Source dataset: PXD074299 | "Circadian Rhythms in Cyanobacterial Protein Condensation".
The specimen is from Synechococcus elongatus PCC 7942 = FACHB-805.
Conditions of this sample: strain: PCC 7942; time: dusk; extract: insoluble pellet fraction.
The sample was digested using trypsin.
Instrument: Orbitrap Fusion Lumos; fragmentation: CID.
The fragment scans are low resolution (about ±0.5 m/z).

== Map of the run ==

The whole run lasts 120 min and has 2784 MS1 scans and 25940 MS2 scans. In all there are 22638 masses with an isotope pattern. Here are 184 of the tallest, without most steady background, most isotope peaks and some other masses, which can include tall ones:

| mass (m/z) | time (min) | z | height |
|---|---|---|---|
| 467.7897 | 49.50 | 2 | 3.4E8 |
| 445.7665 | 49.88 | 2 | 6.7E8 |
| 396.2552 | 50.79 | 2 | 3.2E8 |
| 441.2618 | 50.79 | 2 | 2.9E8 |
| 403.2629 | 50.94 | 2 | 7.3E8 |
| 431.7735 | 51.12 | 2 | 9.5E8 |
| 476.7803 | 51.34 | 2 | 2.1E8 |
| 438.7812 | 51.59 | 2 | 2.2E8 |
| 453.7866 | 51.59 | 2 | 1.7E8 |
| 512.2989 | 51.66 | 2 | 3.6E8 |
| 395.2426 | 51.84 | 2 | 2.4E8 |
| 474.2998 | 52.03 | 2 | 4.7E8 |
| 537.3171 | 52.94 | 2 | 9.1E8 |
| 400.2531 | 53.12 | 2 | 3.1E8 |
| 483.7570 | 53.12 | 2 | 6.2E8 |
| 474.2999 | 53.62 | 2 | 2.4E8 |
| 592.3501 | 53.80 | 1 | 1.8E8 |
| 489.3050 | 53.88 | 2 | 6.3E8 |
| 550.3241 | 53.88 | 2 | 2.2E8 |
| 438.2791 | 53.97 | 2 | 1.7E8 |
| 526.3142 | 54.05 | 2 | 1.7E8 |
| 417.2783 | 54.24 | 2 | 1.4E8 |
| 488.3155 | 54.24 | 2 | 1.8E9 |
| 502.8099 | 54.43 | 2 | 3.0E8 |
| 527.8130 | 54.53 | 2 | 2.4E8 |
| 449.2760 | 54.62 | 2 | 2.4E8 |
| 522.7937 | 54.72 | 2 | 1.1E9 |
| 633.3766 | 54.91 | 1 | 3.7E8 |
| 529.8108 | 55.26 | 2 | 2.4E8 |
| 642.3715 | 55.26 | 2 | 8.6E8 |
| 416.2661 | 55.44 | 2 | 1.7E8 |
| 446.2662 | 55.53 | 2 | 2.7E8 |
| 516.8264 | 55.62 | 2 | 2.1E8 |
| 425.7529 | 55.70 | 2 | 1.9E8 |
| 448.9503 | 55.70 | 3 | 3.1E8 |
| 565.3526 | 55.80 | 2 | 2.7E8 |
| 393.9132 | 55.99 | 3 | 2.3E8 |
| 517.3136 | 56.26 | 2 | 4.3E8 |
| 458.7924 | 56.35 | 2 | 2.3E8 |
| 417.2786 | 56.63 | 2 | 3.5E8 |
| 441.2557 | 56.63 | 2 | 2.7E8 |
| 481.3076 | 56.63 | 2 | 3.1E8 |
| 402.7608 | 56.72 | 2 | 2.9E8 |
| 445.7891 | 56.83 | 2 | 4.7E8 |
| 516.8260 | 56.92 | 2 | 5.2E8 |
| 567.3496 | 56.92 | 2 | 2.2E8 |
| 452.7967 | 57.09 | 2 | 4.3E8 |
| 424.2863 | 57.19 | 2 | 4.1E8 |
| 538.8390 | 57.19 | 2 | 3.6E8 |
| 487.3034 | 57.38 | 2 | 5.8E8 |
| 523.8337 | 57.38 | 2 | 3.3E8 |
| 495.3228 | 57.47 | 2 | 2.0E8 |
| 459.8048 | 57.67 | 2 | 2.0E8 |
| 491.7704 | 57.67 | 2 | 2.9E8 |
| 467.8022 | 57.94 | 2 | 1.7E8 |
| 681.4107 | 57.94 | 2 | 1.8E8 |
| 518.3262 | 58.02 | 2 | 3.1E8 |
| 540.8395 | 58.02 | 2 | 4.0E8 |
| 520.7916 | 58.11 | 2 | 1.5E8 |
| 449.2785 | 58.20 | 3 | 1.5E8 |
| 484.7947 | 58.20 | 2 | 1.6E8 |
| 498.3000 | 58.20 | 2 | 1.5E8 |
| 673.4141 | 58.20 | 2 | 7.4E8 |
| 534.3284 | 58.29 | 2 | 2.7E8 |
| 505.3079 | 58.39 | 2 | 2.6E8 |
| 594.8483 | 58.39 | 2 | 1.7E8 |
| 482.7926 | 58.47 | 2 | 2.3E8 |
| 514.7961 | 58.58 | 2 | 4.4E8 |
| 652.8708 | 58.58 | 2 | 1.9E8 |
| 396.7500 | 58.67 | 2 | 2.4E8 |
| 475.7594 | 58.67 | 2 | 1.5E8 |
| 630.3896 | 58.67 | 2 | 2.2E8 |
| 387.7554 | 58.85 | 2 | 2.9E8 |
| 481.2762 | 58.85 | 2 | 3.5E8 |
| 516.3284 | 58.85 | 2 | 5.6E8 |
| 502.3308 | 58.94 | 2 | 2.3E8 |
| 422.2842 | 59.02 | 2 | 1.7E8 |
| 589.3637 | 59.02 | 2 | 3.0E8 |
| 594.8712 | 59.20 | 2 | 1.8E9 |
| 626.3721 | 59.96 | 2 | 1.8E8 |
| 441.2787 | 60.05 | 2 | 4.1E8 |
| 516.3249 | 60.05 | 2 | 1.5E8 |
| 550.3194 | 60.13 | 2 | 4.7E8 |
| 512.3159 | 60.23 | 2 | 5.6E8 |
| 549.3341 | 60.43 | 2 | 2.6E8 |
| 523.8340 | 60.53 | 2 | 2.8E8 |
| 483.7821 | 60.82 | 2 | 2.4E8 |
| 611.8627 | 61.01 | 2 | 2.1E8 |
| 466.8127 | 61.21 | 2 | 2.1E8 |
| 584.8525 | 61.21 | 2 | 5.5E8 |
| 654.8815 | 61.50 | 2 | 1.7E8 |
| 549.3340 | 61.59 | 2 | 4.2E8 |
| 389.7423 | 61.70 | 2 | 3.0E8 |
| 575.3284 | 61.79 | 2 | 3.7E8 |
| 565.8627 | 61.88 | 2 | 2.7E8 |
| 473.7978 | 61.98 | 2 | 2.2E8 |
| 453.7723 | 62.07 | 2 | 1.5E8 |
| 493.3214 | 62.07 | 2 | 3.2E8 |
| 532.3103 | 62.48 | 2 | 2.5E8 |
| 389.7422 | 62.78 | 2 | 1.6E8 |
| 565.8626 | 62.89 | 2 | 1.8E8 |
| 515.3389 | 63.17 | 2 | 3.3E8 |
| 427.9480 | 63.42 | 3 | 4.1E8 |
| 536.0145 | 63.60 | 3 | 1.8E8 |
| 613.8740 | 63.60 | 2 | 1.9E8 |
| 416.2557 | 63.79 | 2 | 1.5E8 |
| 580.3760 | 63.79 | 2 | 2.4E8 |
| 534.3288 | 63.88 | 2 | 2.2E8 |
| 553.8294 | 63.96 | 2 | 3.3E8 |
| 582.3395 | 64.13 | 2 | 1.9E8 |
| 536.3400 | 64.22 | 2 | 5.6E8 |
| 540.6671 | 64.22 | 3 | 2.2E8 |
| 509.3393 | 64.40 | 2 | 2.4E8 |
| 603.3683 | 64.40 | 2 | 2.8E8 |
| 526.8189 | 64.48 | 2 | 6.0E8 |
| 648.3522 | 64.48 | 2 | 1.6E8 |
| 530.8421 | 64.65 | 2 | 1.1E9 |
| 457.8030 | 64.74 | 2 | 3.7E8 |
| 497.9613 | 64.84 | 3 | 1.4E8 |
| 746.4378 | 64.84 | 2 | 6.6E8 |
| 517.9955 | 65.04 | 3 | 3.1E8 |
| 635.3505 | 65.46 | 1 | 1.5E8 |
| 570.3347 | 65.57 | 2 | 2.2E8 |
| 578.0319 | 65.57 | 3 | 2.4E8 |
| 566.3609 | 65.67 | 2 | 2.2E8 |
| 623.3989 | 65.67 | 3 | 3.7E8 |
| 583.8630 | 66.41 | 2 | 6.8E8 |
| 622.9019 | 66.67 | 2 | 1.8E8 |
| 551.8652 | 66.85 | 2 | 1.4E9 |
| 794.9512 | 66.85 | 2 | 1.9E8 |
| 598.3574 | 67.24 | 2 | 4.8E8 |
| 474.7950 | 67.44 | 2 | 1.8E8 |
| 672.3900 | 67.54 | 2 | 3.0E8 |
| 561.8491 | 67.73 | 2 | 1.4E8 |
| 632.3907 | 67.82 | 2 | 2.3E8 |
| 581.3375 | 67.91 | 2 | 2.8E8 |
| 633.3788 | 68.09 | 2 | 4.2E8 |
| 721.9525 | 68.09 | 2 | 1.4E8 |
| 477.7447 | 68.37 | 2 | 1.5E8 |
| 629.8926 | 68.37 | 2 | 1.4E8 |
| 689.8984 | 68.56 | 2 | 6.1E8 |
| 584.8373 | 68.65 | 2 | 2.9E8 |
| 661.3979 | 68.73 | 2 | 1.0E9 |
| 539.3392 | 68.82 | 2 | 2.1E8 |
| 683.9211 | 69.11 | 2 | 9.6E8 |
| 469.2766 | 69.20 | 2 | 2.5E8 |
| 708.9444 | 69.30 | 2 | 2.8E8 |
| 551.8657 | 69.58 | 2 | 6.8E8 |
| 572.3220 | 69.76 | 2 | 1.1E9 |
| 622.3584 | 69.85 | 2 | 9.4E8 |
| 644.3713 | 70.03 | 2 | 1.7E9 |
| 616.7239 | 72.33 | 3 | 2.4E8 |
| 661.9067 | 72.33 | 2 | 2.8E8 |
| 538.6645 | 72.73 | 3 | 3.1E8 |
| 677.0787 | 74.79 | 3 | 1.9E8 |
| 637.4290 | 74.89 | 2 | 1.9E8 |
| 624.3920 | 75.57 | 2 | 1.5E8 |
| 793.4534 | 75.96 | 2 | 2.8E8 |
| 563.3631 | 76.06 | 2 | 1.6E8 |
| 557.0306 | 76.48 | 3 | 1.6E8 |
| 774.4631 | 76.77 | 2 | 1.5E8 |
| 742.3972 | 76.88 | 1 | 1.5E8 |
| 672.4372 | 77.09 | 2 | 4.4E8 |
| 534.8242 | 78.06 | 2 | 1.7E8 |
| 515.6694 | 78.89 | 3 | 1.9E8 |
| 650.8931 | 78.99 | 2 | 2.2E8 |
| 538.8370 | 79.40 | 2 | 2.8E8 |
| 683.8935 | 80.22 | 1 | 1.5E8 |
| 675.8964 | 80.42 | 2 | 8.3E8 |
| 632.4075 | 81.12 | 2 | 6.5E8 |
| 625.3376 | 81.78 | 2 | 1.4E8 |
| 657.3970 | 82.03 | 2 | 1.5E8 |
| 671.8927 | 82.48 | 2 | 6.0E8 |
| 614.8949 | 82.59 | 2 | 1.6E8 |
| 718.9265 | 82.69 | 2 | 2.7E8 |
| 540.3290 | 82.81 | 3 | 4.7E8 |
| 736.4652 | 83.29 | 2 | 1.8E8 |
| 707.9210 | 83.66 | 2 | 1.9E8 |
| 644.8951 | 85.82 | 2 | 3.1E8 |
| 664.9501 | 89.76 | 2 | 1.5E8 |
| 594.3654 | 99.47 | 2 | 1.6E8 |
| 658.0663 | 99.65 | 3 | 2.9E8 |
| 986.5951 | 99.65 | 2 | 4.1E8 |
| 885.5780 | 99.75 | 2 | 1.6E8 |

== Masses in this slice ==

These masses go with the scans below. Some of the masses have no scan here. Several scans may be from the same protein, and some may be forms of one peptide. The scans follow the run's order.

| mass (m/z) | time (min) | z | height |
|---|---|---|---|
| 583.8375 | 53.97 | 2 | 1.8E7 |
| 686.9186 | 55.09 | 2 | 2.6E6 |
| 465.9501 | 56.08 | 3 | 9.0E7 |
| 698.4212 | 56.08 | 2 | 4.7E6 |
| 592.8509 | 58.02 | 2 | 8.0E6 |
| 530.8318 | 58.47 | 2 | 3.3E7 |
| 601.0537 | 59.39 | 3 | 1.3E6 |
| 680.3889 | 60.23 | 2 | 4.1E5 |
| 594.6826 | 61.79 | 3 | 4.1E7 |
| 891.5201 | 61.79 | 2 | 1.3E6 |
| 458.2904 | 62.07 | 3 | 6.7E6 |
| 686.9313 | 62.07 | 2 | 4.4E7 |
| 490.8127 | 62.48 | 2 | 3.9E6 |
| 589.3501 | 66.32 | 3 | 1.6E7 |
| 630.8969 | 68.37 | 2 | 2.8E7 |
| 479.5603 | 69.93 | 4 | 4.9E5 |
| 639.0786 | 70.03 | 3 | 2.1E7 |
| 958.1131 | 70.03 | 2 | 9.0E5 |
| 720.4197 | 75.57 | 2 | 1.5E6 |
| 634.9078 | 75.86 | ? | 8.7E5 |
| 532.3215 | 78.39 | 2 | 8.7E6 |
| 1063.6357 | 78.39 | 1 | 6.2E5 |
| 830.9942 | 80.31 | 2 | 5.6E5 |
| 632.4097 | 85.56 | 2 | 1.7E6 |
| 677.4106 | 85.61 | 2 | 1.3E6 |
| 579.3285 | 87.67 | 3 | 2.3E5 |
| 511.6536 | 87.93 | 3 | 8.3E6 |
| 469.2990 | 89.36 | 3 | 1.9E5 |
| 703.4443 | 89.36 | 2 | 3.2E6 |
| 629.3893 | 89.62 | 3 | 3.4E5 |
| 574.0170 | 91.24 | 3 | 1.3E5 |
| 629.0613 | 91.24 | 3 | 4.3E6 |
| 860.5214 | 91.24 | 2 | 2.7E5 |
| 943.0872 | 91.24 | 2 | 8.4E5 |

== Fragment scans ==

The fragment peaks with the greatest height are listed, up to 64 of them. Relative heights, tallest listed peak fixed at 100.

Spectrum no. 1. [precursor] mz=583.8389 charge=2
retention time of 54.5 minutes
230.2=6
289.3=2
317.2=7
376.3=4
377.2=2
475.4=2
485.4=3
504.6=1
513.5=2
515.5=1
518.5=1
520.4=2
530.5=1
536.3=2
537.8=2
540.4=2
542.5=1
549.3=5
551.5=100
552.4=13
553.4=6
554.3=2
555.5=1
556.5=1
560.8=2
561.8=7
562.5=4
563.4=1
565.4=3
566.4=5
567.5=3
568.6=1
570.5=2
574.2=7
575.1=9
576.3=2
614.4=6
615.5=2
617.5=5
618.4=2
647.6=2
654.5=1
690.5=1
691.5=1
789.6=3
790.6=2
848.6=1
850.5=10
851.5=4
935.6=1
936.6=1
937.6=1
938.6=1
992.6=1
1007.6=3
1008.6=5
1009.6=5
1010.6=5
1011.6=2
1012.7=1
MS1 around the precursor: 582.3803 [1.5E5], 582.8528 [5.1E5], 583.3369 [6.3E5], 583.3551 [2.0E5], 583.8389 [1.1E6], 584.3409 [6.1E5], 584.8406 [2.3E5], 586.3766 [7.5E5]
Shortlist:
- (+229.16)-SPVTPPPSR: fairly high
From: N-acetylmuramoyl-L-alanine amidase (Synpcc7942_2360, Q31KM9)
Matched peaks: {"a1": 289.3, "b1": 317.2, "a3": 485.4, "b3": 513.5, "y5-NH3": 536.3, "precursor-H2O(2+)": 575.1, "b4": 614.4, "b4 13C": 615.5, "y8": 850.5, "y8 13C": 851.5}

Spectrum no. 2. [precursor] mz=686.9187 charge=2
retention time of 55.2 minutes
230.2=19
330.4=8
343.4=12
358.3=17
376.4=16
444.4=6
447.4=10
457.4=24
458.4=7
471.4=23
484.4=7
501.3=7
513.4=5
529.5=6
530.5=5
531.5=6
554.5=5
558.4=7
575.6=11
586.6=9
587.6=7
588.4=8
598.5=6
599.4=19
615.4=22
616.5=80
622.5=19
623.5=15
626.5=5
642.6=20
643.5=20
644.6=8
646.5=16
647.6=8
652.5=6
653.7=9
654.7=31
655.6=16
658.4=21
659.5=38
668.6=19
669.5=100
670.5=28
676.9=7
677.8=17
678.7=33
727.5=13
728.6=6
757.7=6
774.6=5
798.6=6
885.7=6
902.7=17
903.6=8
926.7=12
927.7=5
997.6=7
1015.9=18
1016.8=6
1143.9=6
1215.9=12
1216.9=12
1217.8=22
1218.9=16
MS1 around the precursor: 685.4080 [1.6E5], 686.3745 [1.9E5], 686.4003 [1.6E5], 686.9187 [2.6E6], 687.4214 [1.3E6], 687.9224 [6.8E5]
Shortlist:
- (+229.16)-QLQQAQAK(+229.16): high
From: Zinc protease protein (Synpcc7942_0376, Q31RB1)
Matched peaks: {"a1": 330.4, "b1": 358.3, "y1": 376.4, "y2": 447.4, "b2": 471.4, "y3-NH3": 558.4, "y3": 575.6, "b3": 599.4, "y4": 646.5, "y4 13C": 647.6, "precursor-H2O(2+)": 677.8, "b4": 727.5, "b4 13C": 728.6, "y5-NH3": 757.7, "y5": 774.6, "b5": 798.6, "y6-NH3": 885.7, "y6": 902.7, "y6 13C": 903.6, "b6": 926.7, "b6 13C": 927.7, "b7": 997.6}

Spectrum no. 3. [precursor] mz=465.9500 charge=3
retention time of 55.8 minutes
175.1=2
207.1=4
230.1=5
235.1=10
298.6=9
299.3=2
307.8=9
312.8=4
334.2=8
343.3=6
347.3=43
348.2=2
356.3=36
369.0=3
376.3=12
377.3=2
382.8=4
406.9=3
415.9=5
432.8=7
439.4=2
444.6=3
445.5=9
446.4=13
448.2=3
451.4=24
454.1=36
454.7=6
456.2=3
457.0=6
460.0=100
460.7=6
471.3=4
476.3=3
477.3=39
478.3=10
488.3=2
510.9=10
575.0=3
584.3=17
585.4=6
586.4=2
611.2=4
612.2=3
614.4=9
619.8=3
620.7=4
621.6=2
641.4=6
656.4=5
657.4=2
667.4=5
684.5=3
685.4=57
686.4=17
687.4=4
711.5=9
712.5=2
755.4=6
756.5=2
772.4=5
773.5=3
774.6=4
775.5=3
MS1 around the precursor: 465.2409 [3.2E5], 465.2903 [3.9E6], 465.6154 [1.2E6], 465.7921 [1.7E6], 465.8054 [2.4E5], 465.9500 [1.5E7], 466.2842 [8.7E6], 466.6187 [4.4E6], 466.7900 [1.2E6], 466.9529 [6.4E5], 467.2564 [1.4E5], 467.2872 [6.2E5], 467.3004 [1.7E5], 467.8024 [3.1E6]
Shortlist:
- (+229.16)-PGSITPHTK(+229.16): high
From: Elongation factor Tu (tuf, P33171)
Matched peaks: {"y3(2+)": 307.8, "b5-H2O(2+)": 334.2, "y4-H2O(2+)": 347.3, "a2 or y4(2+)": 356.3, "y1": 376.3, "y1 13C": 377.3, "b7-H2O(2+)": 451.4, "precursor-H2O(3+)": 460.0, "b3": 471.3, "y2": 477.3, "y2 13C": 478.3, "b8(2+)": 510.9, "b4": 584.3, "b4 13C": 585.4, "y3": 614.4, "b5": 685.4, "b5 13C": 686.4, "y4": 711.5, "y4 13C": 712.5}

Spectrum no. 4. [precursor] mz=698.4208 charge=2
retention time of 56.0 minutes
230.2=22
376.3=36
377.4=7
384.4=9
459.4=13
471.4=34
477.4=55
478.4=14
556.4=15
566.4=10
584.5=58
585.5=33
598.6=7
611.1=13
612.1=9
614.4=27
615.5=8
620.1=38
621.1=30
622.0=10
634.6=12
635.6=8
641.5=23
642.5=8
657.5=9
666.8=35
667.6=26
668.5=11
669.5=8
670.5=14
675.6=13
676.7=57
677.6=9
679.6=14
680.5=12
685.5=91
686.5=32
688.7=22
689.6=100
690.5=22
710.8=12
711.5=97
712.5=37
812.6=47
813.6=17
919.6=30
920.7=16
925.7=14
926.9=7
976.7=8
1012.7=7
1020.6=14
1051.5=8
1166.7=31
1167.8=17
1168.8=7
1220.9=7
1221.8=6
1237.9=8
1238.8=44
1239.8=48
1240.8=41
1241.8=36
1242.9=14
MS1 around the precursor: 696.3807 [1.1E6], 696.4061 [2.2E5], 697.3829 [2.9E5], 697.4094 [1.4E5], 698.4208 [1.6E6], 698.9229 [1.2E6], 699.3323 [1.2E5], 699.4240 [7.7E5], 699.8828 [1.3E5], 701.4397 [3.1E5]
Same neutral mass as scan 3, in a different charge state and at about the same time. Recurring here: scan 3's b3, b4, b5, y1, y2, y3 and y4.
Shortlist:
- (+229.16)-PGSITPHTK(+229.16): high
From: Elongation factor Tu (tuf, P33171)
Matched peaks: {"y1": 376.3, "y1 13C": 377.4, "b2": 384.4, "y2-H2O": 459.4, "b3": 471.4, "y2": 477.4, "y2 13C": 478.4, "a4": 556.4, "b4-H2O": 566.4, "b4": 584.5, "y3": 614.4, "y3 13C": 615.5, "a5": 657.5, "b5": 685.5, "b5 13C": 686.5, "precursor-H2O(2+)": 689.6, "y4": 711.5, "y4 13C": 712.5, "y5": 812.6, "y5 13C": 813.6, "b7": 919.6, "b7 13C": 920.7, "y6": 925.7, "y6 13C": 926.9, "y7": 1012.7, "b8": 1020.6}

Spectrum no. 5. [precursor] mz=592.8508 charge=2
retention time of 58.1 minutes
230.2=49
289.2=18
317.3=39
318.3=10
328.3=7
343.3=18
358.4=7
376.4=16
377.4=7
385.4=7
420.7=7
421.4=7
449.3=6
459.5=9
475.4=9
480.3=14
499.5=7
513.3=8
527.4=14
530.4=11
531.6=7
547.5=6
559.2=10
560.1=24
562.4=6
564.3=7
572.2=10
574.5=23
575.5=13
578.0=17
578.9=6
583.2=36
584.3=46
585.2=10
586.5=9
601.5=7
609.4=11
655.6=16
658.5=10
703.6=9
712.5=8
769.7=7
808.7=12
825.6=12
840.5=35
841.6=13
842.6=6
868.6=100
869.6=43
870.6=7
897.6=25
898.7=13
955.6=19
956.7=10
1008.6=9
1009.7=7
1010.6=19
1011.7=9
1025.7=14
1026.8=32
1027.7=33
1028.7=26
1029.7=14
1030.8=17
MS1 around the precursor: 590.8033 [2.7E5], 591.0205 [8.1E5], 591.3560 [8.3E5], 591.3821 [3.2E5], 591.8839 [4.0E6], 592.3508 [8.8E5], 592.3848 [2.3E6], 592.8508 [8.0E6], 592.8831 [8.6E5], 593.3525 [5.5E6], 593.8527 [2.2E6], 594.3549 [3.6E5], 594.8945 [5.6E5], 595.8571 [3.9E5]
Shortlist:
- (+229.16)-SPIQGGAGIR: high
From: N-acetylmuramoyl-L-alanine amidase (Synpcc7942_2360, Q31KM9)
Matched peaks: {"a1": 289.2, "b1": 317.3, "y3-NH3": 328.3, "a3": 499.5, "y6-NH3": 513.3, "b3": 527.4, "y6": 530.4, "precursor-H2O(2+)": 584.3, "b4": 655.6, "y7": 658.5, "b5": 712.5, "b6": 769.7, "b7": 840.5, "b7 13C": 841.6, "y9": 868.6, "y9 13C": 869.6, "b8": 897.6, "b8 13C": 898.7, "b9": 1010.6, "b9 13C": 1011.7}

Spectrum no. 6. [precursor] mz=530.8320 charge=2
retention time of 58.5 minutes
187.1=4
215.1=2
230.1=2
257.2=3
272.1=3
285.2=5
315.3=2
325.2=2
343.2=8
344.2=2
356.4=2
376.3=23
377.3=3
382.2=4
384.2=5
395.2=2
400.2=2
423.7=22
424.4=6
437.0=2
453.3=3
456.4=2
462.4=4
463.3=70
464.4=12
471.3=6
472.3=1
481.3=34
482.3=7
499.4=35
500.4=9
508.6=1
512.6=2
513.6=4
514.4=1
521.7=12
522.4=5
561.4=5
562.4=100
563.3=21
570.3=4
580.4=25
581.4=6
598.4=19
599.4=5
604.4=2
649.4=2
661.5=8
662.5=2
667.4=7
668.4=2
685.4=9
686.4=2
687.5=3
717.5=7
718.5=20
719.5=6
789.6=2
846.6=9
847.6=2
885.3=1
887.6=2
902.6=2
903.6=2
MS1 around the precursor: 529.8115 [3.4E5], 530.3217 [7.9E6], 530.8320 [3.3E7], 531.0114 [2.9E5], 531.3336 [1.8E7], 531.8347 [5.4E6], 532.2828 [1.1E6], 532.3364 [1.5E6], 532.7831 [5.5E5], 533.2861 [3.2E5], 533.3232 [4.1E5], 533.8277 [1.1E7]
Shortlist:
- TIGAGVVSK(+229.16): high
From: Elongation factor Tu (tuf, P33171)
Matched peaks: {"a2": 187.1, "b2": 215.1, "b3": 272.1, "b4-H2O": 325.2, "b4": 343.2, "y1": 376.3, "y1 13C": 377.3, "b5-H2O": 382.2, "b5": 400.2, "y7(2+)": 423.7, "y2": 463.3, "y2 13C": 464.4, "b6-H2O": 481.3, "b6-H2O 13C": 482.3, "b6": 499.4, "b6 13C": 500.4, "precursor-H2O(2+)": 521.7, "y3": 562.4, "y3 13C": 563.3, "b7-H2O": 580.4, "b7-H2O 13C": 581.4, "b7": 598.4, "b7 13C": 599.4, "y4": 661.5, "y4 13C": 662.5, "b8-H2O": 667.4, "b8-H2O 13C": 668.4, "b8": 685.4, "b8 13C": 686.4, "y5": 718.5, "y5 13C": 719.5, "y6": 789.6, "y7": 846.6, "y7 13C": 847.6}

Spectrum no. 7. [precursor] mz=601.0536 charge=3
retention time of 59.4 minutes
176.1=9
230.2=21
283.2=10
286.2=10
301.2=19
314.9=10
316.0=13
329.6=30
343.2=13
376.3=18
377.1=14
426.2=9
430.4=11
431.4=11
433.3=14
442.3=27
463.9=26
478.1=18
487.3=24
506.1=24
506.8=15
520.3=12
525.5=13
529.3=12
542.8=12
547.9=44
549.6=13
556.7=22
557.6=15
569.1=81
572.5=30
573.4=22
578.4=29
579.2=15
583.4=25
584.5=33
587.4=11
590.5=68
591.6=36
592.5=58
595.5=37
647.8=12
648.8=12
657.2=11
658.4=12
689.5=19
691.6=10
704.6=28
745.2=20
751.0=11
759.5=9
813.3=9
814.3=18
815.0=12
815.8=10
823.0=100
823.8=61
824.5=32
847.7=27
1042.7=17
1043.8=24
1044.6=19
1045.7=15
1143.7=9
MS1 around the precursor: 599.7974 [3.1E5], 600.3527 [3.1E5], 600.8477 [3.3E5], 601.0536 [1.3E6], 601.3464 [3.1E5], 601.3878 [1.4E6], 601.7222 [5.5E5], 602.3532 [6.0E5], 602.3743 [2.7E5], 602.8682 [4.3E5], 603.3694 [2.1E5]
Shortlist:
- (+229.16)-AK(+229.16)PQAGTVTIK(+229.16): high
From: Zinc protease protein (Synpcc7942_0376, Q31RB1)
Matched peaks: {"b1": 301.2, "y1": 376.3, "b4(2+)": 442.3, "b5(2+)": 478.1, "b7-H2O(2+)": 547.9, "b7(2+)": 556.7, "y9(2+)": 572.5, "y3": 590.5, "b9(2+)": 657.2, "b2": 658.4, "y4": 689.5, "b10-H2O(2+)": 704.6, "y10(2+)": 751.0, "y6": 847.7, "y9": 1143.7}

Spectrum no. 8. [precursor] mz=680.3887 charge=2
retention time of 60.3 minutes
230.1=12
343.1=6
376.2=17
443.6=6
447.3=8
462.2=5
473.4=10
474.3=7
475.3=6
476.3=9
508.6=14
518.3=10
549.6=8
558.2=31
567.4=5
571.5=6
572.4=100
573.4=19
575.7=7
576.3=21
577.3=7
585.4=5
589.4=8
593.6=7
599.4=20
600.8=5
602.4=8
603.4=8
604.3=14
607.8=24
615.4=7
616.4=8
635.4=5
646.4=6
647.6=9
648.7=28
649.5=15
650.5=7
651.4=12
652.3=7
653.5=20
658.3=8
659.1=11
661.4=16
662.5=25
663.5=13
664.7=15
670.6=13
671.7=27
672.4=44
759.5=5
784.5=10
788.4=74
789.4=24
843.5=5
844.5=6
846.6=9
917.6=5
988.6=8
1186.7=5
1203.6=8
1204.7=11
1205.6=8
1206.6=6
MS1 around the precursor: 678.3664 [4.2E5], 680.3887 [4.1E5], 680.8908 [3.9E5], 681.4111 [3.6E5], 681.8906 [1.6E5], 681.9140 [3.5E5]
Shortlist:
- (+229.16)-TMNPDPVK(+229.16): fairly high
From: thioredoxin-dependent peroxiredoxin (tpxA, Q7X4K8)
Matched peaks: {"y1": 376.2, "b2": 462.2, "b3-H2O": 558.2, "y3": 572.4, "y3 13C": 573.4, "b3": 576.3, "b3 13C": 577.3, "precursor-H2O(2+)": 671.7, "y5": 784.5, "b5": 788.4, "b5 13C": 789.4}

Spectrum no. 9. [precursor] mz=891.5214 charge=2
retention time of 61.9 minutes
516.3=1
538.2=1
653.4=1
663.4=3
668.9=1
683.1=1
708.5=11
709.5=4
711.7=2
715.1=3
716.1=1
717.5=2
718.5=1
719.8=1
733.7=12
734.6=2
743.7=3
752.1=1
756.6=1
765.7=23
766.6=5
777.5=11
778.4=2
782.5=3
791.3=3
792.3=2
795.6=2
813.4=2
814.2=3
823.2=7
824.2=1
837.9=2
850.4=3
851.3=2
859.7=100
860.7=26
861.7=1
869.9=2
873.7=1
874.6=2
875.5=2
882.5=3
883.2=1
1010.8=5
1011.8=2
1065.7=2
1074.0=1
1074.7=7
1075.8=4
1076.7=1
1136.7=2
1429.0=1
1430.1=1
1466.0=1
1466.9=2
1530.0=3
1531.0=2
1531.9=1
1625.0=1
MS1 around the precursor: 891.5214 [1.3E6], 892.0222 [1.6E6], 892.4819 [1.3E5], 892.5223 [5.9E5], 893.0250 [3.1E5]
Shortlist:
- (+229.16)-GM(+15.99)VLAK(+229.16)PGSITPH: high
From: Elongation factor Tu (tuf, P33171)
Matched peaks: {"y7": 708.5, "y7 13C": 709.5, "b10(2+)": 715.1, "b11(2+)": 765.7, "b12(2+)": 814.2, "precursor-H2O(2+)": 882.5, "b6": 1074.7, "b6 13C": 1075.8, "b11": 1530.0, "b11 13C": 1531.0}

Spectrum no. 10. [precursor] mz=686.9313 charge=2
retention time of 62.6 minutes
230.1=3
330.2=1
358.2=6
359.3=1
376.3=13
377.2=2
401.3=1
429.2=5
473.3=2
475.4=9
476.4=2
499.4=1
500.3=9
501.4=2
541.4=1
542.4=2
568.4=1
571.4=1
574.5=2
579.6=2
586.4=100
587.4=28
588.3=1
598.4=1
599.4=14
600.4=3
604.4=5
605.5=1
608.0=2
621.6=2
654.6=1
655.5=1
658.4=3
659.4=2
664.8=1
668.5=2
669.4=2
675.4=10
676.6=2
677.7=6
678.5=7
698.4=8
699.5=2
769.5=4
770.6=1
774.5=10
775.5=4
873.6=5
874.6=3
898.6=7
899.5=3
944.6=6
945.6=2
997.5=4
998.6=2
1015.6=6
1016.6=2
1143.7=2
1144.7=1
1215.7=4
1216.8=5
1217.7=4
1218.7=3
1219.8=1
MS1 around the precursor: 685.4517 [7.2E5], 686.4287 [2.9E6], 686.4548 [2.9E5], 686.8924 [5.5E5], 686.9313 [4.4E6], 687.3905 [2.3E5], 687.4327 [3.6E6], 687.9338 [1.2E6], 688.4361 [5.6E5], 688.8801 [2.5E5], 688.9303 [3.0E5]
Shortlist:
- (+229.16)-QAAVVAEVK(+229.16): high
From: Isocitrate dehydrogenase [NADP] (Synpcc7942_1719, Q31MH0)
Matched peaks: {"y1": 376.3, "y1 13C": 377.2, "b2": 429.2, "y2": 475.4, "y2 13C": 476.4, "b3": 500.3, "b3 13C": 501.4, "y3-H2O": 586.4, "y3-H2O 13C": 587.4, "b4": 599.4, "b4 13C": 600.4, "y3": 604.4, "y3 13C": 605.5, "y4-NH3": 658.4, "y4": 675.4, "y4 13C": 676.6, "b5": 698.4, "b5 13C": 699.5, "b6": 769.5, "b6 13C": 770.6, "y5": 774.5, "y5 13C": 775.5, "y6": 873.6, "y6 13C": 874.6, "b7": 898.6, "b7 13C": 899.5, "y7": 944.6, "y7 13C": 945.6, "b8": 997.5, "y8": 1015.6, "y8 13C": 1016.6}

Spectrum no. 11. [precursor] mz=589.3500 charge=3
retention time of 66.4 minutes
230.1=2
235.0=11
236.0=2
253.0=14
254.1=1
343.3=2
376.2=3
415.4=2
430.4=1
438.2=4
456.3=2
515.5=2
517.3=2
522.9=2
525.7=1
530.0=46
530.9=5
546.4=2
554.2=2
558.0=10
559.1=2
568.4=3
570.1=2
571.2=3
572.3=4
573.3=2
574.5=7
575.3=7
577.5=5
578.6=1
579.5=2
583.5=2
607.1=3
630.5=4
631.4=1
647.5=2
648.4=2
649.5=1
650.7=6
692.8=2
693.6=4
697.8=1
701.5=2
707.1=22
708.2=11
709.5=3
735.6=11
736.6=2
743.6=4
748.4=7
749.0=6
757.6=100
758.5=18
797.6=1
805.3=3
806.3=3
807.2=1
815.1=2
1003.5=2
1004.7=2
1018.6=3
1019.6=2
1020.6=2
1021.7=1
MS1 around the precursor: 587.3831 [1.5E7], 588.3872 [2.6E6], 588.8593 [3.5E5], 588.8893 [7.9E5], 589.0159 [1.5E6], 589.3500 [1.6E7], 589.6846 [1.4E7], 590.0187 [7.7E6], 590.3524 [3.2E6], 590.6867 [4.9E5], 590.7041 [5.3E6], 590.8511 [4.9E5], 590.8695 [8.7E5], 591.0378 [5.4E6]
Shortlist:
- (+229.16)-GMVLAK(+229.16)PGSITPH: high
From: Elongation factor Tu (tuf, P33171)
Matched peaks: {"y2-H2O": 235.0, "y2": 253.0, "b3": 517.3, "b6(2+)": 530.0, "b8(2+)": 607.1, "b4": 630.5, "b4 13C": 631.4, "b10(2+)": 707.1, "b11(2+)": 757.6}

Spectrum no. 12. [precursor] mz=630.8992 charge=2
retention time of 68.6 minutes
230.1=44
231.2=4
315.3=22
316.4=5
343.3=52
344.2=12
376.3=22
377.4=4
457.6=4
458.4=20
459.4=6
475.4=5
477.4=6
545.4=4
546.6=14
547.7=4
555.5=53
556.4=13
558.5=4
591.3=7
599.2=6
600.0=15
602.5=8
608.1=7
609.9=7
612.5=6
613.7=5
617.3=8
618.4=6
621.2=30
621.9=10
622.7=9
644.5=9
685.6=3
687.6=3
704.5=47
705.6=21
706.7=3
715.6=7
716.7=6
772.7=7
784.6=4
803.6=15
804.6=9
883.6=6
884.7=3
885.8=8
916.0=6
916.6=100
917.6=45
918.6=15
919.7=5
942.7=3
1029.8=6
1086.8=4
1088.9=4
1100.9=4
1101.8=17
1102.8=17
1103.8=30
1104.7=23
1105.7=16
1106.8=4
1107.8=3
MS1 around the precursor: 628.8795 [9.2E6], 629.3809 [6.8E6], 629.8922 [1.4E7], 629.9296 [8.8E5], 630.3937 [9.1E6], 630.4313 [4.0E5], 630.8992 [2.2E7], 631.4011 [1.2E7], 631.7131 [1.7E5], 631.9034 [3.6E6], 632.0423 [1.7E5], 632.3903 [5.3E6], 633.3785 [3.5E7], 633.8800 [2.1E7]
Shortlist:
- (+229.16)-LDSGIGIK(+229.16): high
From: Isocitrate dehydrogenase [NADP] (Synpcc7942_1719, Q31MH0)
Matched peaks: {"a1": 315.3, "b1": 343.3, "y1": 376.3, "y1 13C": 377.4, "b2": 458.4, "b2 13C": 459.4, "b3": 545.4, "y3": 546.6, "y3 13C": 547.7, "b4": 602.5, "precursor-H2O(2+)": 621.9, "b5": 715.6, "y6": 803.6, "y6 13C": 804.6, "y7": 918.6, "y7 13C": 919.7}

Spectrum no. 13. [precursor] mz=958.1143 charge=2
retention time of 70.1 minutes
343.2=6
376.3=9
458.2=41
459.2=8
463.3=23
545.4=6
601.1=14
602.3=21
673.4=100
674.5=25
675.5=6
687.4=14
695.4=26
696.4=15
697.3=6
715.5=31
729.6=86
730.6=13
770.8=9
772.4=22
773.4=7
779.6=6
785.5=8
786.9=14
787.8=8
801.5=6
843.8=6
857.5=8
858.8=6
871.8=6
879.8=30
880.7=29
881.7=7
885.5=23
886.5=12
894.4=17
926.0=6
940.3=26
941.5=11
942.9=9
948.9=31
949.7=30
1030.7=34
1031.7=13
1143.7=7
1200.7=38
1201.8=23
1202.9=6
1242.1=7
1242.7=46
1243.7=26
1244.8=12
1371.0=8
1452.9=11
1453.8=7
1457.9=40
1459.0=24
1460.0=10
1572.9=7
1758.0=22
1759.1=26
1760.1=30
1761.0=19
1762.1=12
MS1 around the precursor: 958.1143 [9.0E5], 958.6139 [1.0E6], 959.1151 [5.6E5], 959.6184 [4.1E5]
Against scan 12, this peptide measures about 654.43 Da heavier. The peaks in common include that scan's b1, b2, b3, b4, b5 and y1. Shifted by that mass: that scan's y3 to 1200.7 (y7 here), y6 to 1457.9 (y10 here), y7 to 1572.9 (y11 here).
Shortlist:
- (+229.16)-LDSGIGIK(+229.16)PISK(+229.16): high
From: Isocitrate dehydrogenase [NADP] (Synpcc7942_1719, Q31MH0)
Matched peaks: {"b1": 343.2, "y1": 376.3, "b2": 458.2, "b2 13C": 459.2, "y2": 463.3, "b3": 545.4, "y7(2+)": 601.1, "b4": 602.3, "y4": 673.4, "y4 13C": 674.5, "a5": 687.4, "b5": 715.5, "y10(2+)": 729.6, "b6": 772.4, "b6 13C": 773.4, "y11(2+)": 786.9, "a7": 857.5, "b7": 885.5, "b7 13C": 886.5, "precursor-H2O(2+)": 948.9, "y5": 1030.7, "y5 13C": 1031.7, "y6": 1143.7, "y7": 1200.7, "y7 13C": 1201.8, "b8": 1242.7, "b8 13C": 1243.7, "y9": 1371.0, "b10": 1452.9, "b10 13C": 1453.8, "y10": 1457.9, "y10 13C": 1459.0, "y11": 1572.9}

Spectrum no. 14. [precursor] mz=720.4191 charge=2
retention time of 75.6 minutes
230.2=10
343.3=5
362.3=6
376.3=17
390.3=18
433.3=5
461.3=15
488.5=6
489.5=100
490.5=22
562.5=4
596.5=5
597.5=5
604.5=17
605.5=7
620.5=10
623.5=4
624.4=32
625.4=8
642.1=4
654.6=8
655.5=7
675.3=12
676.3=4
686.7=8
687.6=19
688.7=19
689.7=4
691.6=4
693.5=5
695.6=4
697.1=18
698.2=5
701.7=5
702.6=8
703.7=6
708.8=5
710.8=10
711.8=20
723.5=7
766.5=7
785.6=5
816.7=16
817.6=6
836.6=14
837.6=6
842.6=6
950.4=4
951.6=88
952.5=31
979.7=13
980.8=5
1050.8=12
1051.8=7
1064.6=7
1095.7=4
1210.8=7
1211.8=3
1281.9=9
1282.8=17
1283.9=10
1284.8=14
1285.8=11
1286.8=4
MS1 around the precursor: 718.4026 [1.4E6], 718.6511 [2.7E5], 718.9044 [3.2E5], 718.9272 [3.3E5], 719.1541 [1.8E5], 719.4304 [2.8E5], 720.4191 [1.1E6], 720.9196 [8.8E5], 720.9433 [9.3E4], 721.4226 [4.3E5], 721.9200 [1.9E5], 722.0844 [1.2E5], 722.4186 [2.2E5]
Shortlist:
- (+229.16)-C(+57.02)AYVLDLK(+229.16): high
From: Serine/threonine protein kinase (Synpcc7942_0600, Q31QN7)
Matched peaks: {"a1": 362.3, "y1": 376.3, "b1": 390.3, "a2": 433.3, "b2": 461.3, "y2": 489.5, "a3": 596.5, "y3": 604.5, "y3 13C": 605.5, "b3": 624.4, "b3 13C": 625.4, "precursor-H2O(2+)": 711.8, "b4": 723.5, "y5": 816.7, "y5 13C": 817.6, "b5": 836.6, "b5 13C": 837.6, "b6": 951.6, "b6 13C": 952.5, "y6": 979.7, "y6 13C": 980.8, "y7": 1050.8, "y7 13C": 1051.8, "b7": 1064.6}

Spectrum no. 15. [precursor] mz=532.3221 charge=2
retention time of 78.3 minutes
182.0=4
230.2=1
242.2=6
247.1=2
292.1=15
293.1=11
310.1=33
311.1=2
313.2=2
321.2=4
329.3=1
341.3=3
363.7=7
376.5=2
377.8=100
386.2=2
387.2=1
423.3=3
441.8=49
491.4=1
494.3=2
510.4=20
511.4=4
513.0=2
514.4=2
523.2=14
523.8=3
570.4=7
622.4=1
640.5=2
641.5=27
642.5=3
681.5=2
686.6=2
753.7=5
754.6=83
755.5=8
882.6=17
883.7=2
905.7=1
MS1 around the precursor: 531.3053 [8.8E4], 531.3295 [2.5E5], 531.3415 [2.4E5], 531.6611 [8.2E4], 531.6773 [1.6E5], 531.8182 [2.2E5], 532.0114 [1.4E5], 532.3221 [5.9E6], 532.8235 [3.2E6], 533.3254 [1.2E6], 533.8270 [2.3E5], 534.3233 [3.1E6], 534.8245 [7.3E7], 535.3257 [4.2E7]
Shortlist:
- (+229.16)-VLQAIQY: high
From: thioredoxin-dependent peroxiredoxin (tpxA, Q7X4K8)
Matched peaks: {"y1": 182.0, "y2-H2O": 292.1, "y2": 310.1, "b1": 329.3, "y3": 423.3, "y4": 494.3, "precursor-H2O(2+)": 523.2, "b3": 570.4, "b4": 641.5, "b4 13C": 642.5, "b5": 754.6, "b5 13C": 755.5, "b6": 882.6, "b6 13C": 883.7}

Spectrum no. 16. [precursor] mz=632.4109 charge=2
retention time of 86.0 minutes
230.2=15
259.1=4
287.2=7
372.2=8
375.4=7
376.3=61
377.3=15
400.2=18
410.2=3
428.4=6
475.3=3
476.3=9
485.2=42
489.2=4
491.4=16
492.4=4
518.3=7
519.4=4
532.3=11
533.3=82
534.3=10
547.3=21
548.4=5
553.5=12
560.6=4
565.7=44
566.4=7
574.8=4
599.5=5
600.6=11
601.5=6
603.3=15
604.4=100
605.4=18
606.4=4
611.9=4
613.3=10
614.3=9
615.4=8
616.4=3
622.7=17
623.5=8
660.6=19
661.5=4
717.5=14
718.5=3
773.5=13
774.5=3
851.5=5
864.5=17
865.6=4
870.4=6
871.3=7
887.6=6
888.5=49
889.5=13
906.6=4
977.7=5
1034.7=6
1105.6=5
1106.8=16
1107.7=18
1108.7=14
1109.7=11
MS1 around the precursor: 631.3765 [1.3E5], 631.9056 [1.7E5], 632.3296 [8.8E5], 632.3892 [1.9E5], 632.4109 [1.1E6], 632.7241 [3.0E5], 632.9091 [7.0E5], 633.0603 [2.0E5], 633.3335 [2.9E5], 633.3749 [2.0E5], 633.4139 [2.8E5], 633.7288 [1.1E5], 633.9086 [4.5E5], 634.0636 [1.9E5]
Shortlist:
- (+229.16)-GLFIIDK(+229.16): fairly high
From: thioredoxin-dependent peroxiredoxin (tpxA, Q7X4K8)
Matched peaks: {"a1": 259.1, "b1": 287.2, "a2": 372.2, "y1": 376.3, "y1 13C": 377.3, "b2": 400.2, "y2": 491.4, "y2 13C": 492.4, "b3": 547.3, "b3 13C": 548.4, "y3": 604.4, "y3 13C": 605.4, "b4": 660.6, "b4 13C": 661.5, "y4": 717.5, "y4 13C": 718.5, "b5": 773.5, "b5 13C": 774.5, "y5": 864.5, "y5 13C": 865.6, "b6": 888.5, "b6 13C": 889.5, "y6": 977.7}

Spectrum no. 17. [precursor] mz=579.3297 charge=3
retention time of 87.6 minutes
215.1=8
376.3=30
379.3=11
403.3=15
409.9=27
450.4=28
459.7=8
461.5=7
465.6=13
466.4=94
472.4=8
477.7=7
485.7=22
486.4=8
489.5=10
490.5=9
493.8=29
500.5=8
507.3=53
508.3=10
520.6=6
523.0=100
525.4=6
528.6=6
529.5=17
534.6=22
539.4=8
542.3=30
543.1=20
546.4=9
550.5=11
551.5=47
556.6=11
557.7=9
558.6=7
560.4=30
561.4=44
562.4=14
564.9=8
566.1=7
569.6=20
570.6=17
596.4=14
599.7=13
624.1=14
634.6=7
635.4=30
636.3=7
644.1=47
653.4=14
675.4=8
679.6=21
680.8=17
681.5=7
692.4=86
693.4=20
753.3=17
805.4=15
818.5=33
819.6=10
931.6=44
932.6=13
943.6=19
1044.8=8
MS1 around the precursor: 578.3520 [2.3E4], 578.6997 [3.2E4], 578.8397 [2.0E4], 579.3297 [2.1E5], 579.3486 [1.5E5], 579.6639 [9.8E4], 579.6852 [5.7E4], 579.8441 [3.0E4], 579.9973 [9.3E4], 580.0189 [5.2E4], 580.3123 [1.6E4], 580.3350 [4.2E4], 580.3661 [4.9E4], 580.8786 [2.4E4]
Shortlist:
- (+229.16)-YQLLALIGQGAM(+15.99)GR: high
From: Serine/threonine protein kinase (Synpcc7942_0600, Q31QN7)
Matched peaks: {"y3": 379.3, "y8(2+)": 403.3, "y4": 450.4, "y9(2+)": 459.7, "b6(2+)": 466.4, "y5": 507.3, "y5 13C": 508.3, "b7(2+)": 523.0, "b8-H2O(2+)": 542.3, "b8(2+)": 551.5, "b3": 634.6, "y6": 635.4, "y6 13C": 636.3, "b10(2+)": 644.1, "y7-NH3": 675.4, "b11(2+)": 679.6, "y7": 692.4, "y7 13C": 693.4, "b12(2+)": 753.3, "y8": 805.4, "b5": 818.5, "b5 13C": 819.6, "b6": 931.6, "b6 13C": 932.6, "b7": 1044.8}

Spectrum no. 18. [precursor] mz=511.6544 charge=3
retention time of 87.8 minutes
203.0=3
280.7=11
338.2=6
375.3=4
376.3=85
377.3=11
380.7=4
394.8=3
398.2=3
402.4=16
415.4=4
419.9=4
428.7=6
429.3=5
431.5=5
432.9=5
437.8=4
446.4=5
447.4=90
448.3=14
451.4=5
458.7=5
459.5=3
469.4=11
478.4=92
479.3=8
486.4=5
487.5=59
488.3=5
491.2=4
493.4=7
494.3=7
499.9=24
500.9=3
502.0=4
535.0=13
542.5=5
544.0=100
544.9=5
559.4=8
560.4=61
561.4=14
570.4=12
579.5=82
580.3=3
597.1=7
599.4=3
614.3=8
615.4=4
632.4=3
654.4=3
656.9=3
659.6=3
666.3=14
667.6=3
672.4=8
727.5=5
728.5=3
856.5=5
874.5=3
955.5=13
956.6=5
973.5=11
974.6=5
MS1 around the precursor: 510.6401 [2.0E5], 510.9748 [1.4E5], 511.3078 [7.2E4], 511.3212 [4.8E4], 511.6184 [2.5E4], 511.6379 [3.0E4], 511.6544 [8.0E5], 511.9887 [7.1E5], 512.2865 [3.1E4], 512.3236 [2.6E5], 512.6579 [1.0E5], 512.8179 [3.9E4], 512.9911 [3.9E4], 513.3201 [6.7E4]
Shortlist:
- (+42.01)-M(+15.99)LK(+229.16)DVIAVK(+229.16): very low
- (+42.01)-M(+15.99)LK(+229.16)DVIVAK(+229.16): very low
- (+229.16)-EQEK(+229.16)LAK(+229.16): very low
From: Probable molybdopterin-guanine dinucleotide biosynthesis protein A (SEE0016, Q79PE9), if the peptide is right
Matched peaks under the best match: {"y1": 376.3, "y1 13C": 377.3, "b8-H2O(2+)": 570.4, "b8(2+)": 579.5, "a3": 632.4, "y4": 659.6, "y8(2+)": 672.4, "b5": 874.5}

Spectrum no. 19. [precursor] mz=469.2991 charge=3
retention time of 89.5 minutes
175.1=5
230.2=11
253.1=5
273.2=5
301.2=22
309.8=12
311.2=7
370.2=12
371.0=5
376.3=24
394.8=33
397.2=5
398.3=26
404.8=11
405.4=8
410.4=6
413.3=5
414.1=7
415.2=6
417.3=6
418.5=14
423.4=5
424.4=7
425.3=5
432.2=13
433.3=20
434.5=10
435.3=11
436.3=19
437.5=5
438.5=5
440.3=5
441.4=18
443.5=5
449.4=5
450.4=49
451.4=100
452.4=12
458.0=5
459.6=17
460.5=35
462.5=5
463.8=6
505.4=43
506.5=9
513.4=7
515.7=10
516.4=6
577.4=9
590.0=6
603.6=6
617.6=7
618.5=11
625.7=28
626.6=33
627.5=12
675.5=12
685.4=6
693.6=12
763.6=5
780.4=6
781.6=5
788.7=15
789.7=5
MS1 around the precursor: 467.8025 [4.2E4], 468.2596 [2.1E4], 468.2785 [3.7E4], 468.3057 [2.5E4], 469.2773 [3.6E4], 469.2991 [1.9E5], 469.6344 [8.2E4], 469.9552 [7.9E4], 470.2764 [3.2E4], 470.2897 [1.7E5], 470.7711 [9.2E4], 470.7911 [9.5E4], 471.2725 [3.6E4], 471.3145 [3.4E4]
Shortlist:
- (+229.16)-FLANILEK(+229.16): high
From: histidine kinase (Synpcc7942_0859, Q31PY0)
Matched peaks: {"y3(2+)": 309.8, "y1": 376.3, "b5(2+)": 394.8, "y5(2+)": 423.4, "b6(2+)": 451.4, "y2": 505.4, "y2 13C": 506.5, "b7(2+) or y7(2+)": 515.7, "y3": 618.5, "b4": 675.5}

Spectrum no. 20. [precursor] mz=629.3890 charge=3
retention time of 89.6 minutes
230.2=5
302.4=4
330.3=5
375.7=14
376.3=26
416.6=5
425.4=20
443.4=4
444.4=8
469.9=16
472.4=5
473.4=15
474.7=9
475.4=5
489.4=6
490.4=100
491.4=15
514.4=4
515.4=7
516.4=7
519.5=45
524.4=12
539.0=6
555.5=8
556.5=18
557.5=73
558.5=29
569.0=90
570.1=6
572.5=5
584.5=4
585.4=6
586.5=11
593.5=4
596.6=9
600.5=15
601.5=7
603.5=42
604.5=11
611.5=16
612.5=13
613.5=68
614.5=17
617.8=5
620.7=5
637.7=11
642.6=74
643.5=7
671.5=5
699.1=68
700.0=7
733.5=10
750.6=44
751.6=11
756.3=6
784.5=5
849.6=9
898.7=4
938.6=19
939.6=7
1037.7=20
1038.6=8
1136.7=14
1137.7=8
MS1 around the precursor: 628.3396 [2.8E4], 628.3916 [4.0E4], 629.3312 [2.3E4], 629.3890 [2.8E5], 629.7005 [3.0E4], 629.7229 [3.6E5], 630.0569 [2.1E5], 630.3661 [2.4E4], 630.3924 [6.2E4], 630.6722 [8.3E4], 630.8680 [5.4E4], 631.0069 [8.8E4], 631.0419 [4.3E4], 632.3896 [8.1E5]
Shortlist:
- (+229.16)-QVGVPN(+0.98)IVVFLNK(+229.16): medium
- (+229.16)-Q(+0.98)VGVPNIVVFLNK(+229.16): very low
From: Elongation factor Tu (tuf, P33171)
Matched peaks under the best match: {"y3(2+)": 302.4, "a1": 330.3, "y1": 376.3, "y5(2+)": 425.4, "b7(2+)": 469.9, "y2-H2O": 472.4, "y2-NH3": 473.4, "y2": 490.4, "y2 13C": 491.4, "b3": 514.4, "b8(2+)": 519.5, "b9(2+)": 569.0, "y3-NH3": 586.5, "y3": 603.5, "y3 13C": 604.5, "b4": 613.5, "b4 13C": 614.5, "y9(2+)": 637.7, "b10(2+)": 642.6, "b11(2+)": 699.1, "y4-NH3": 733.5, "y4": 750.6, "y4 13C": 751.6, "y5": 849.6, "b7": 938.6, "b7 13C": 939.6, "b8": 1037.7, "b8 13C": 1038.6, "b9": 1136.7, "b9 13C": 1137.7}

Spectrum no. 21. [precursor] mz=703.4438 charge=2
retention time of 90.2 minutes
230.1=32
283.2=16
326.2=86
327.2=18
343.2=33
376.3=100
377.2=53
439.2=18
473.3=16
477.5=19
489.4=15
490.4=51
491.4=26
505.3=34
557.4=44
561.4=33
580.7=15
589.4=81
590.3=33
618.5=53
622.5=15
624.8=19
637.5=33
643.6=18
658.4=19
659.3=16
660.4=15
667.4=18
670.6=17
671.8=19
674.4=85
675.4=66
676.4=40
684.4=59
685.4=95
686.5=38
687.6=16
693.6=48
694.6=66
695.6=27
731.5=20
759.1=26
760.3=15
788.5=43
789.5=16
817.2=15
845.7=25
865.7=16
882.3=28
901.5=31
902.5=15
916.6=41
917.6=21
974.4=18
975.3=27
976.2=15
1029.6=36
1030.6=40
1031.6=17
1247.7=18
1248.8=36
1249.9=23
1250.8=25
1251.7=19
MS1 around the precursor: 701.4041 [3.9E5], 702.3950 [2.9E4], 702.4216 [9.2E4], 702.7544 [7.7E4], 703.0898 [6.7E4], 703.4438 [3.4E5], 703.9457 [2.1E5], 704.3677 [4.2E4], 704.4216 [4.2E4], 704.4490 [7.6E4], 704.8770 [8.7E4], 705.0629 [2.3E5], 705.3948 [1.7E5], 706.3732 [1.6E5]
The same neutral mass as scan 19, at another charge. Recurring here: scan 19's y1, y2 and y3.
Shortlist:
- (+229.16)-FLANILEK(+229.16): high
From: histidine kinase (Synpcc7942_0859, Q31PY0)
Matched peaks: {"y1": 376.3, "b2-NH3": 473.3, "b2": 490.4, "y2": 505.3, "b3": 561.4, "y3": 618.5, "b4-NH3": 658.4, "precursor-H2O(2+)": 694.6, "y4": 731.5, "b5": 788.5, "b5 13C": 789.5, "y5": 845.7, "b6": 901.5, "b6 13C": 902.5, "y6": 916.6, "y6 13C": 917.6, "y7": 1029.6, "b7": 1030.6, "b7 13C": 1031.6}

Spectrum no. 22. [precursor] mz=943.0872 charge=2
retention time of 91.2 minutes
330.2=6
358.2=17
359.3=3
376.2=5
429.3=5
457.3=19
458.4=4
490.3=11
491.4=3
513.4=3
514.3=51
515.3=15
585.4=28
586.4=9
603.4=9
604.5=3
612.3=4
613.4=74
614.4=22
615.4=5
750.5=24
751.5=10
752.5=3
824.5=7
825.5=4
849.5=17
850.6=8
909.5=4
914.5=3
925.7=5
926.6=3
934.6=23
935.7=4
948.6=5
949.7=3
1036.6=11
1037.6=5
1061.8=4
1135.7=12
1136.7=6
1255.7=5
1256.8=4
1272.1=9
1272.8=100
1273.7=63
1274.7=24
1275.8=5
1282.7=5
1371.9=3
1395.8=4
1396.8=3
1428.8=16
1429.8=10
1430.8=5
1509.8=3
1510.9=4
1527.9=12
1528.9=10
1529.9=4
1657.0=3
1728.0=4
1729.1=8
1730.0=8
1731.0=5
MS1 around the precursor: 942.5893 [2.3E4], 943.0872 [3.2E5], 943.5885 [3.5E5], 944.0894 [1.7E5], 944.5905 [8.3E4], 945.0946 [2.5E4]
Shortlist:
- (+229.16)-QVGVPNIVVFLNK(+229.16): high
From: Elongation factor Tu (tuf, P33171)
Matched peaks: {"a1": 330.2, "b1": 358.2, "y1": 376.2, "a2": 429.3, "b2": 457.3, "b2 13C": 458.4, "y2": 490.3, "y2 13C": 491.4, "b3": 514.3, "b3 13C": 515.3, "a4 or y3-H2O": 585.4, "y3": 603.4, "y3 13C": 604.5, "b4": 613.4, "b4 13C": 614.4, "y4": 750.5, "y4 13C": 751.5, "b6": 824.5, "b6 13C": 825.5, "y5": 849.5, "y5 13C": 850.6, "a7": 909.5, "y6": 948.6, "y6 13C": 949.7, "b8": 1036.6, "b8 13C": 1037.6, "y7": 1061.8, "b9": 1135.7, "b9 13C": 1136.7, "y9-NH3": 1255.7, "y9-NH3 13C": 1256.8, "y9": 1272.8, "y9 13C": 1273.7, "b10": 1282.7, "y10": 1371.9, "b11": 1395.8, "b11 13C": 1396.8, "y11": 1428.8, "y11 13C": 1429.8, "b12": 1509.8, "y12-NH3": 1510.9, "y12": 1527.9, "y12 13C": 1528.9}

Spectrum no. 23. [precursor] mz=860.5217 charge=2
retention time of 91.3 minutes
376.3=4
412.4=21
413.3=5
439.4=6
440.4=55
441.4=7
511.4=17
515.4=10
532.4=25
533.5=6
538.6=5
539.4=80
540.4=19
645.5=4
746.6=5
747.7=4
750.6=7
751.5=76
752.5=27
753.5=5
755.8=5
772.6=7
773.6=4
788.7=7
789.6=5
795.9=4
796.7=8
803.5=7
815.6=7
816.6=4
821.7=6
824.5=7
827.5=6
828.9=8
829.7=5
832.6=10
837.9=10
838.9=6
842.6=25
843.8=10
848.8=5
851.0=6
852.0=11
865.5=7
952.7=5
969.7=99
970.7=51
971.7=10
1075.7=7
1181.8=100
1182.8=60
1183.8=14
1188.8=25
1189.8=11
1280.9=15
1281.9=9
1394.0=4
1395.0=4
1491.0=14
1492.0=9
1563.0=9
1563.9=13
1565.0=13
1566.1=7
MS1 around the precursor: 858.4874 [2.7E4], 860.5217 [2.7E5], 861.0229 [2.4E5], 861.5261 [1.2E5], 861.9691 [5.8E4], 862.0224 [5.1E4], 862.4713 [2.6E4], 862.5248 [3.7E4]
Shortlist:
- (+229.16)-PIVPDNPIIPFIR: high
From: Isocitrate dehydrogenase [NADP] (Synpcc7942_1719, Q31MH0)
Matched peaks: {"a2": 412.4, "b2": 440.4, "b2 13C": 441.4, "a3": 511.4, "y4-NH3": 515.4, "y4": 532.4, "y4 13C": 533.5, "b3": 539.4, "b3 13C": 540.4, "y5": 645.5, "b5": 751.5, "b5 13C": 752.5, "b6": 865.5, "y8-NH3": 952.7, "y8": 969.7, "y8 13C": 970.7, "b8": 1075.7, "y10": 1181.8, "y10 13C": 1182.8, "b9": 1188.8, "b9 13C": 1189.8, "y11": 1280.9, "y11 13C": 1281.9, "y12": 1394.0, "y12 13C": 1395.0}

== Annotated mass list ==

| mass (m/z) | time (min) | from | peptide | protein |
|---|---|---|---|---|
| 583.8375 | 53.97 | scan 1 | (+229.16)-SPVTPPPSR | N-acetylmuramoyl-L-alanine amidase (Q31KM9) |
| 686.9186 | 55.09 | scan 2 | (+229.16)-QLQQAQAK(+229.16) | Zinc protease protein (Q31RB1) |
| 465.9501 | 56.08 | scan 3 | (+229.16)-PGSITPHTK(+229.16) | tuf |
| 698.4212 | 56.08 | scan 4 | (+229.16)-PGSITPHTK(+229.16) | tuf |
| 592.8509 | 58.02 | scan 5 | (+229.16)-SPIQGGAGIR | N-acetylmuramoyl-L-alanine amidase (Q31KM9) |
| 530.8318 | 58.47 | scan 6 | TIGAGVVSK(+229.16) | tuf |
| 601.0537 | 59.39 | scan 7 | (+229.16)-AK(+229.16)PQAGTVTIK(+229.16) | Zinc protease protein (Q31RB1) |
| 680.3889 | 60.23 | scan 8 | (+229.16)-TMNPDPVK(+229.16) | tpxA |
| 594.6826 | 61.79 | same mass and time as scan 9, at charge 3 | (+229.16)-GM(+15.99)VLAK(+229.16)PGSITPH | tuf |
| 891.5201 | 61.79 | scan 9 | (+229.16)-GM(+15.99)VLAK(+229.16)PGSITPH | tuf |
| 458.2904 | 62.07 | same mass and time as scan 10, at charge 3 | (+229.16)-QAAVVAEVK(+229.16) | Isocitrate dehydrogenase [NADP] (Q31MH0) |
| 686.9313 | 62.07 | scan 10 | (+229.16)-QAAVVAEVK(+229.16) | Isocitrate dehydrogenase [NADP] (Q31MH0) |
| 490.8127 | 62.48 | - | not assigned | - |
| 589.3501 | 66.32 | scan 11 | (+229.16)-GMVLAK(+229.16)PGSITPH | tuf |
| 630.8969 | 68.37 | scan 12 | (+229.16)-LDSGIGIK(+229.16) | Isocitrate dehydrogenase [NADP] (Q31MH0) |
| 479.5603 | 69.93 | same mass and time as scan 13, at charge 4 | (+229.16)-LDSGIGIK(+229.16)PISK(+229.16) | Isocitrate dehydrogenase [NADP] (Q31MH0) |
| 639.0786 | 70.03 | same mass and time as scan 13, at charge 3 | (+229.16)-LDSGIGIK(+229.16)PISK(+229.16) | Isocitrate dehydrogenase [NADP] (Q31MH0) |
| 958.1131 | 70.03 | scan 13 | (+229.16)-LDSGIGIK(+229.16)PISK(+229.16) | Isocitrate dehydrogenase [NADP] (Q31MH0) |
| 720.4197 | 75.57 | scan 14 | (+229.16)-C(+57.02)AYVLDLK(+229.16) | Serine/threonine protein kinase (Q31QN7) |
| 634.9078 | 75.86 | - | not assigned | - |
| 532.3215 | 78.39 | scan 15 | (+229.16)-VLQAIQY | tpxA |
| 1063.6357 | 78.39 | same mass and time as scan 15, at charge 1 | (+229.16)-VLQAIQY | tpxA |
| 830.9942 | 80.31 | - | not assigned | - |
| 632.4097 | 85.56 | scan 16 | (+229.16)-GLFIIDK(+229.16) | tpxA |
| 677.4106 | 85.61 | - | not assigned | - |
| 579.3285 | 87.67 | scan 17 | (+229.16)-YQLLALIGQGAM(+15.99)GR | Serine/threonine protein kinase (Q31QN7) |
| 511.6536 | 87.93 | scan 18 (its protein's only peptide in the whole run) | (+42.01)-M(+15.99)LK(+229.16)DVIAVK(+229.16) (only a guess) | Probable molybdopterin-guanine dinucleotide biosynthesis protein A (Q79PE9), if the peptide is right (rests on one peptide) |
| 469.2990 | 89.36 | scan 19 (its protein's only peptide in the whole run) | (+229.16)-FLANILEK(+229.16) | histidine kinase (Q31PY0) (rests on one peptide) |
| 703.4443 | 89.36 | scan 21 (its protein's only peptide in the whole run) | (+229.16)-FLANILEK(+229.16) | histidine kinase (Q31PY0) (rests on one peptide) |
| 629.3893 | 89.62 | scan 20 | (+229.16)-QVGVPN(+0.98)IVVFLNK(+229.16) (site uncertain) | tuf |
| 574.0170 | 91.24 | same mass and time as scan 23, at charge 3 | (+229.16)-PIVPDNPIIPFIR | Isocitrate dehydrogenase [NADP] (Q31MH0) |
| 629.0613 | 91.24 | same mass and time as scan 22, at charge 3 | (+229.16)-QVGVPNIVVFLNK(+229.16) | tuf |
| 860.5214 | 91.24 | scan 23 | (+229.16)-PIVPDNPIIPFIR | Isocitrate dehydrogenase [NADP] (Q31MH0) |
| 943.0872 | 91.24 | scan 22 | (+229.16)-QVGVPNIVVFLNK(+229.16) | tuf |

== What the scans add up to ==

- Scans 1 and 5: 2 peptides of N-acetylmuramoyl-L-alanine amidase (Synpcc7942_2360, Q31KM9). These scans cover residues 75-84 and 143-151 of its 344 residues.
- Scans 2 and 7: 2 peptides of Zinc protease protein (Synpcc7942_0376, Q31RB1). These scans cover residues 127-134 and 318-328 of its 508 residues.
- Scans 3, 4, 6, 9, 11, 20 and 22: 4 peptides of Elongation factor Tu (tuf, P33171). These scans cover residues 125-137, 300-314 and 398-406 of its 409 residues.
- Scans 8, 15 and 16: 3 peptides of thioredoxin-dependent peroxiredoxin (tpxA, Q7X4K8). These scans cover residues 128-134, 158-164 and 183-190 of its 198 residues.
- Scans 10, 12, 13 and 23: 4 peptides of Isocitrate dehydrogenase [NADP] (Synpcc7942_1719, Q31MH0). These scans cover residues 21-33, 197-208 and 303-311 of its 475 residues.
- Scans 14 and 17: 2 peptides of Serine/threonine protein kinase (Synpcc7942_0600, Q31QN7). These scans cover residues 16-29 and 446-453 of its 510 residues.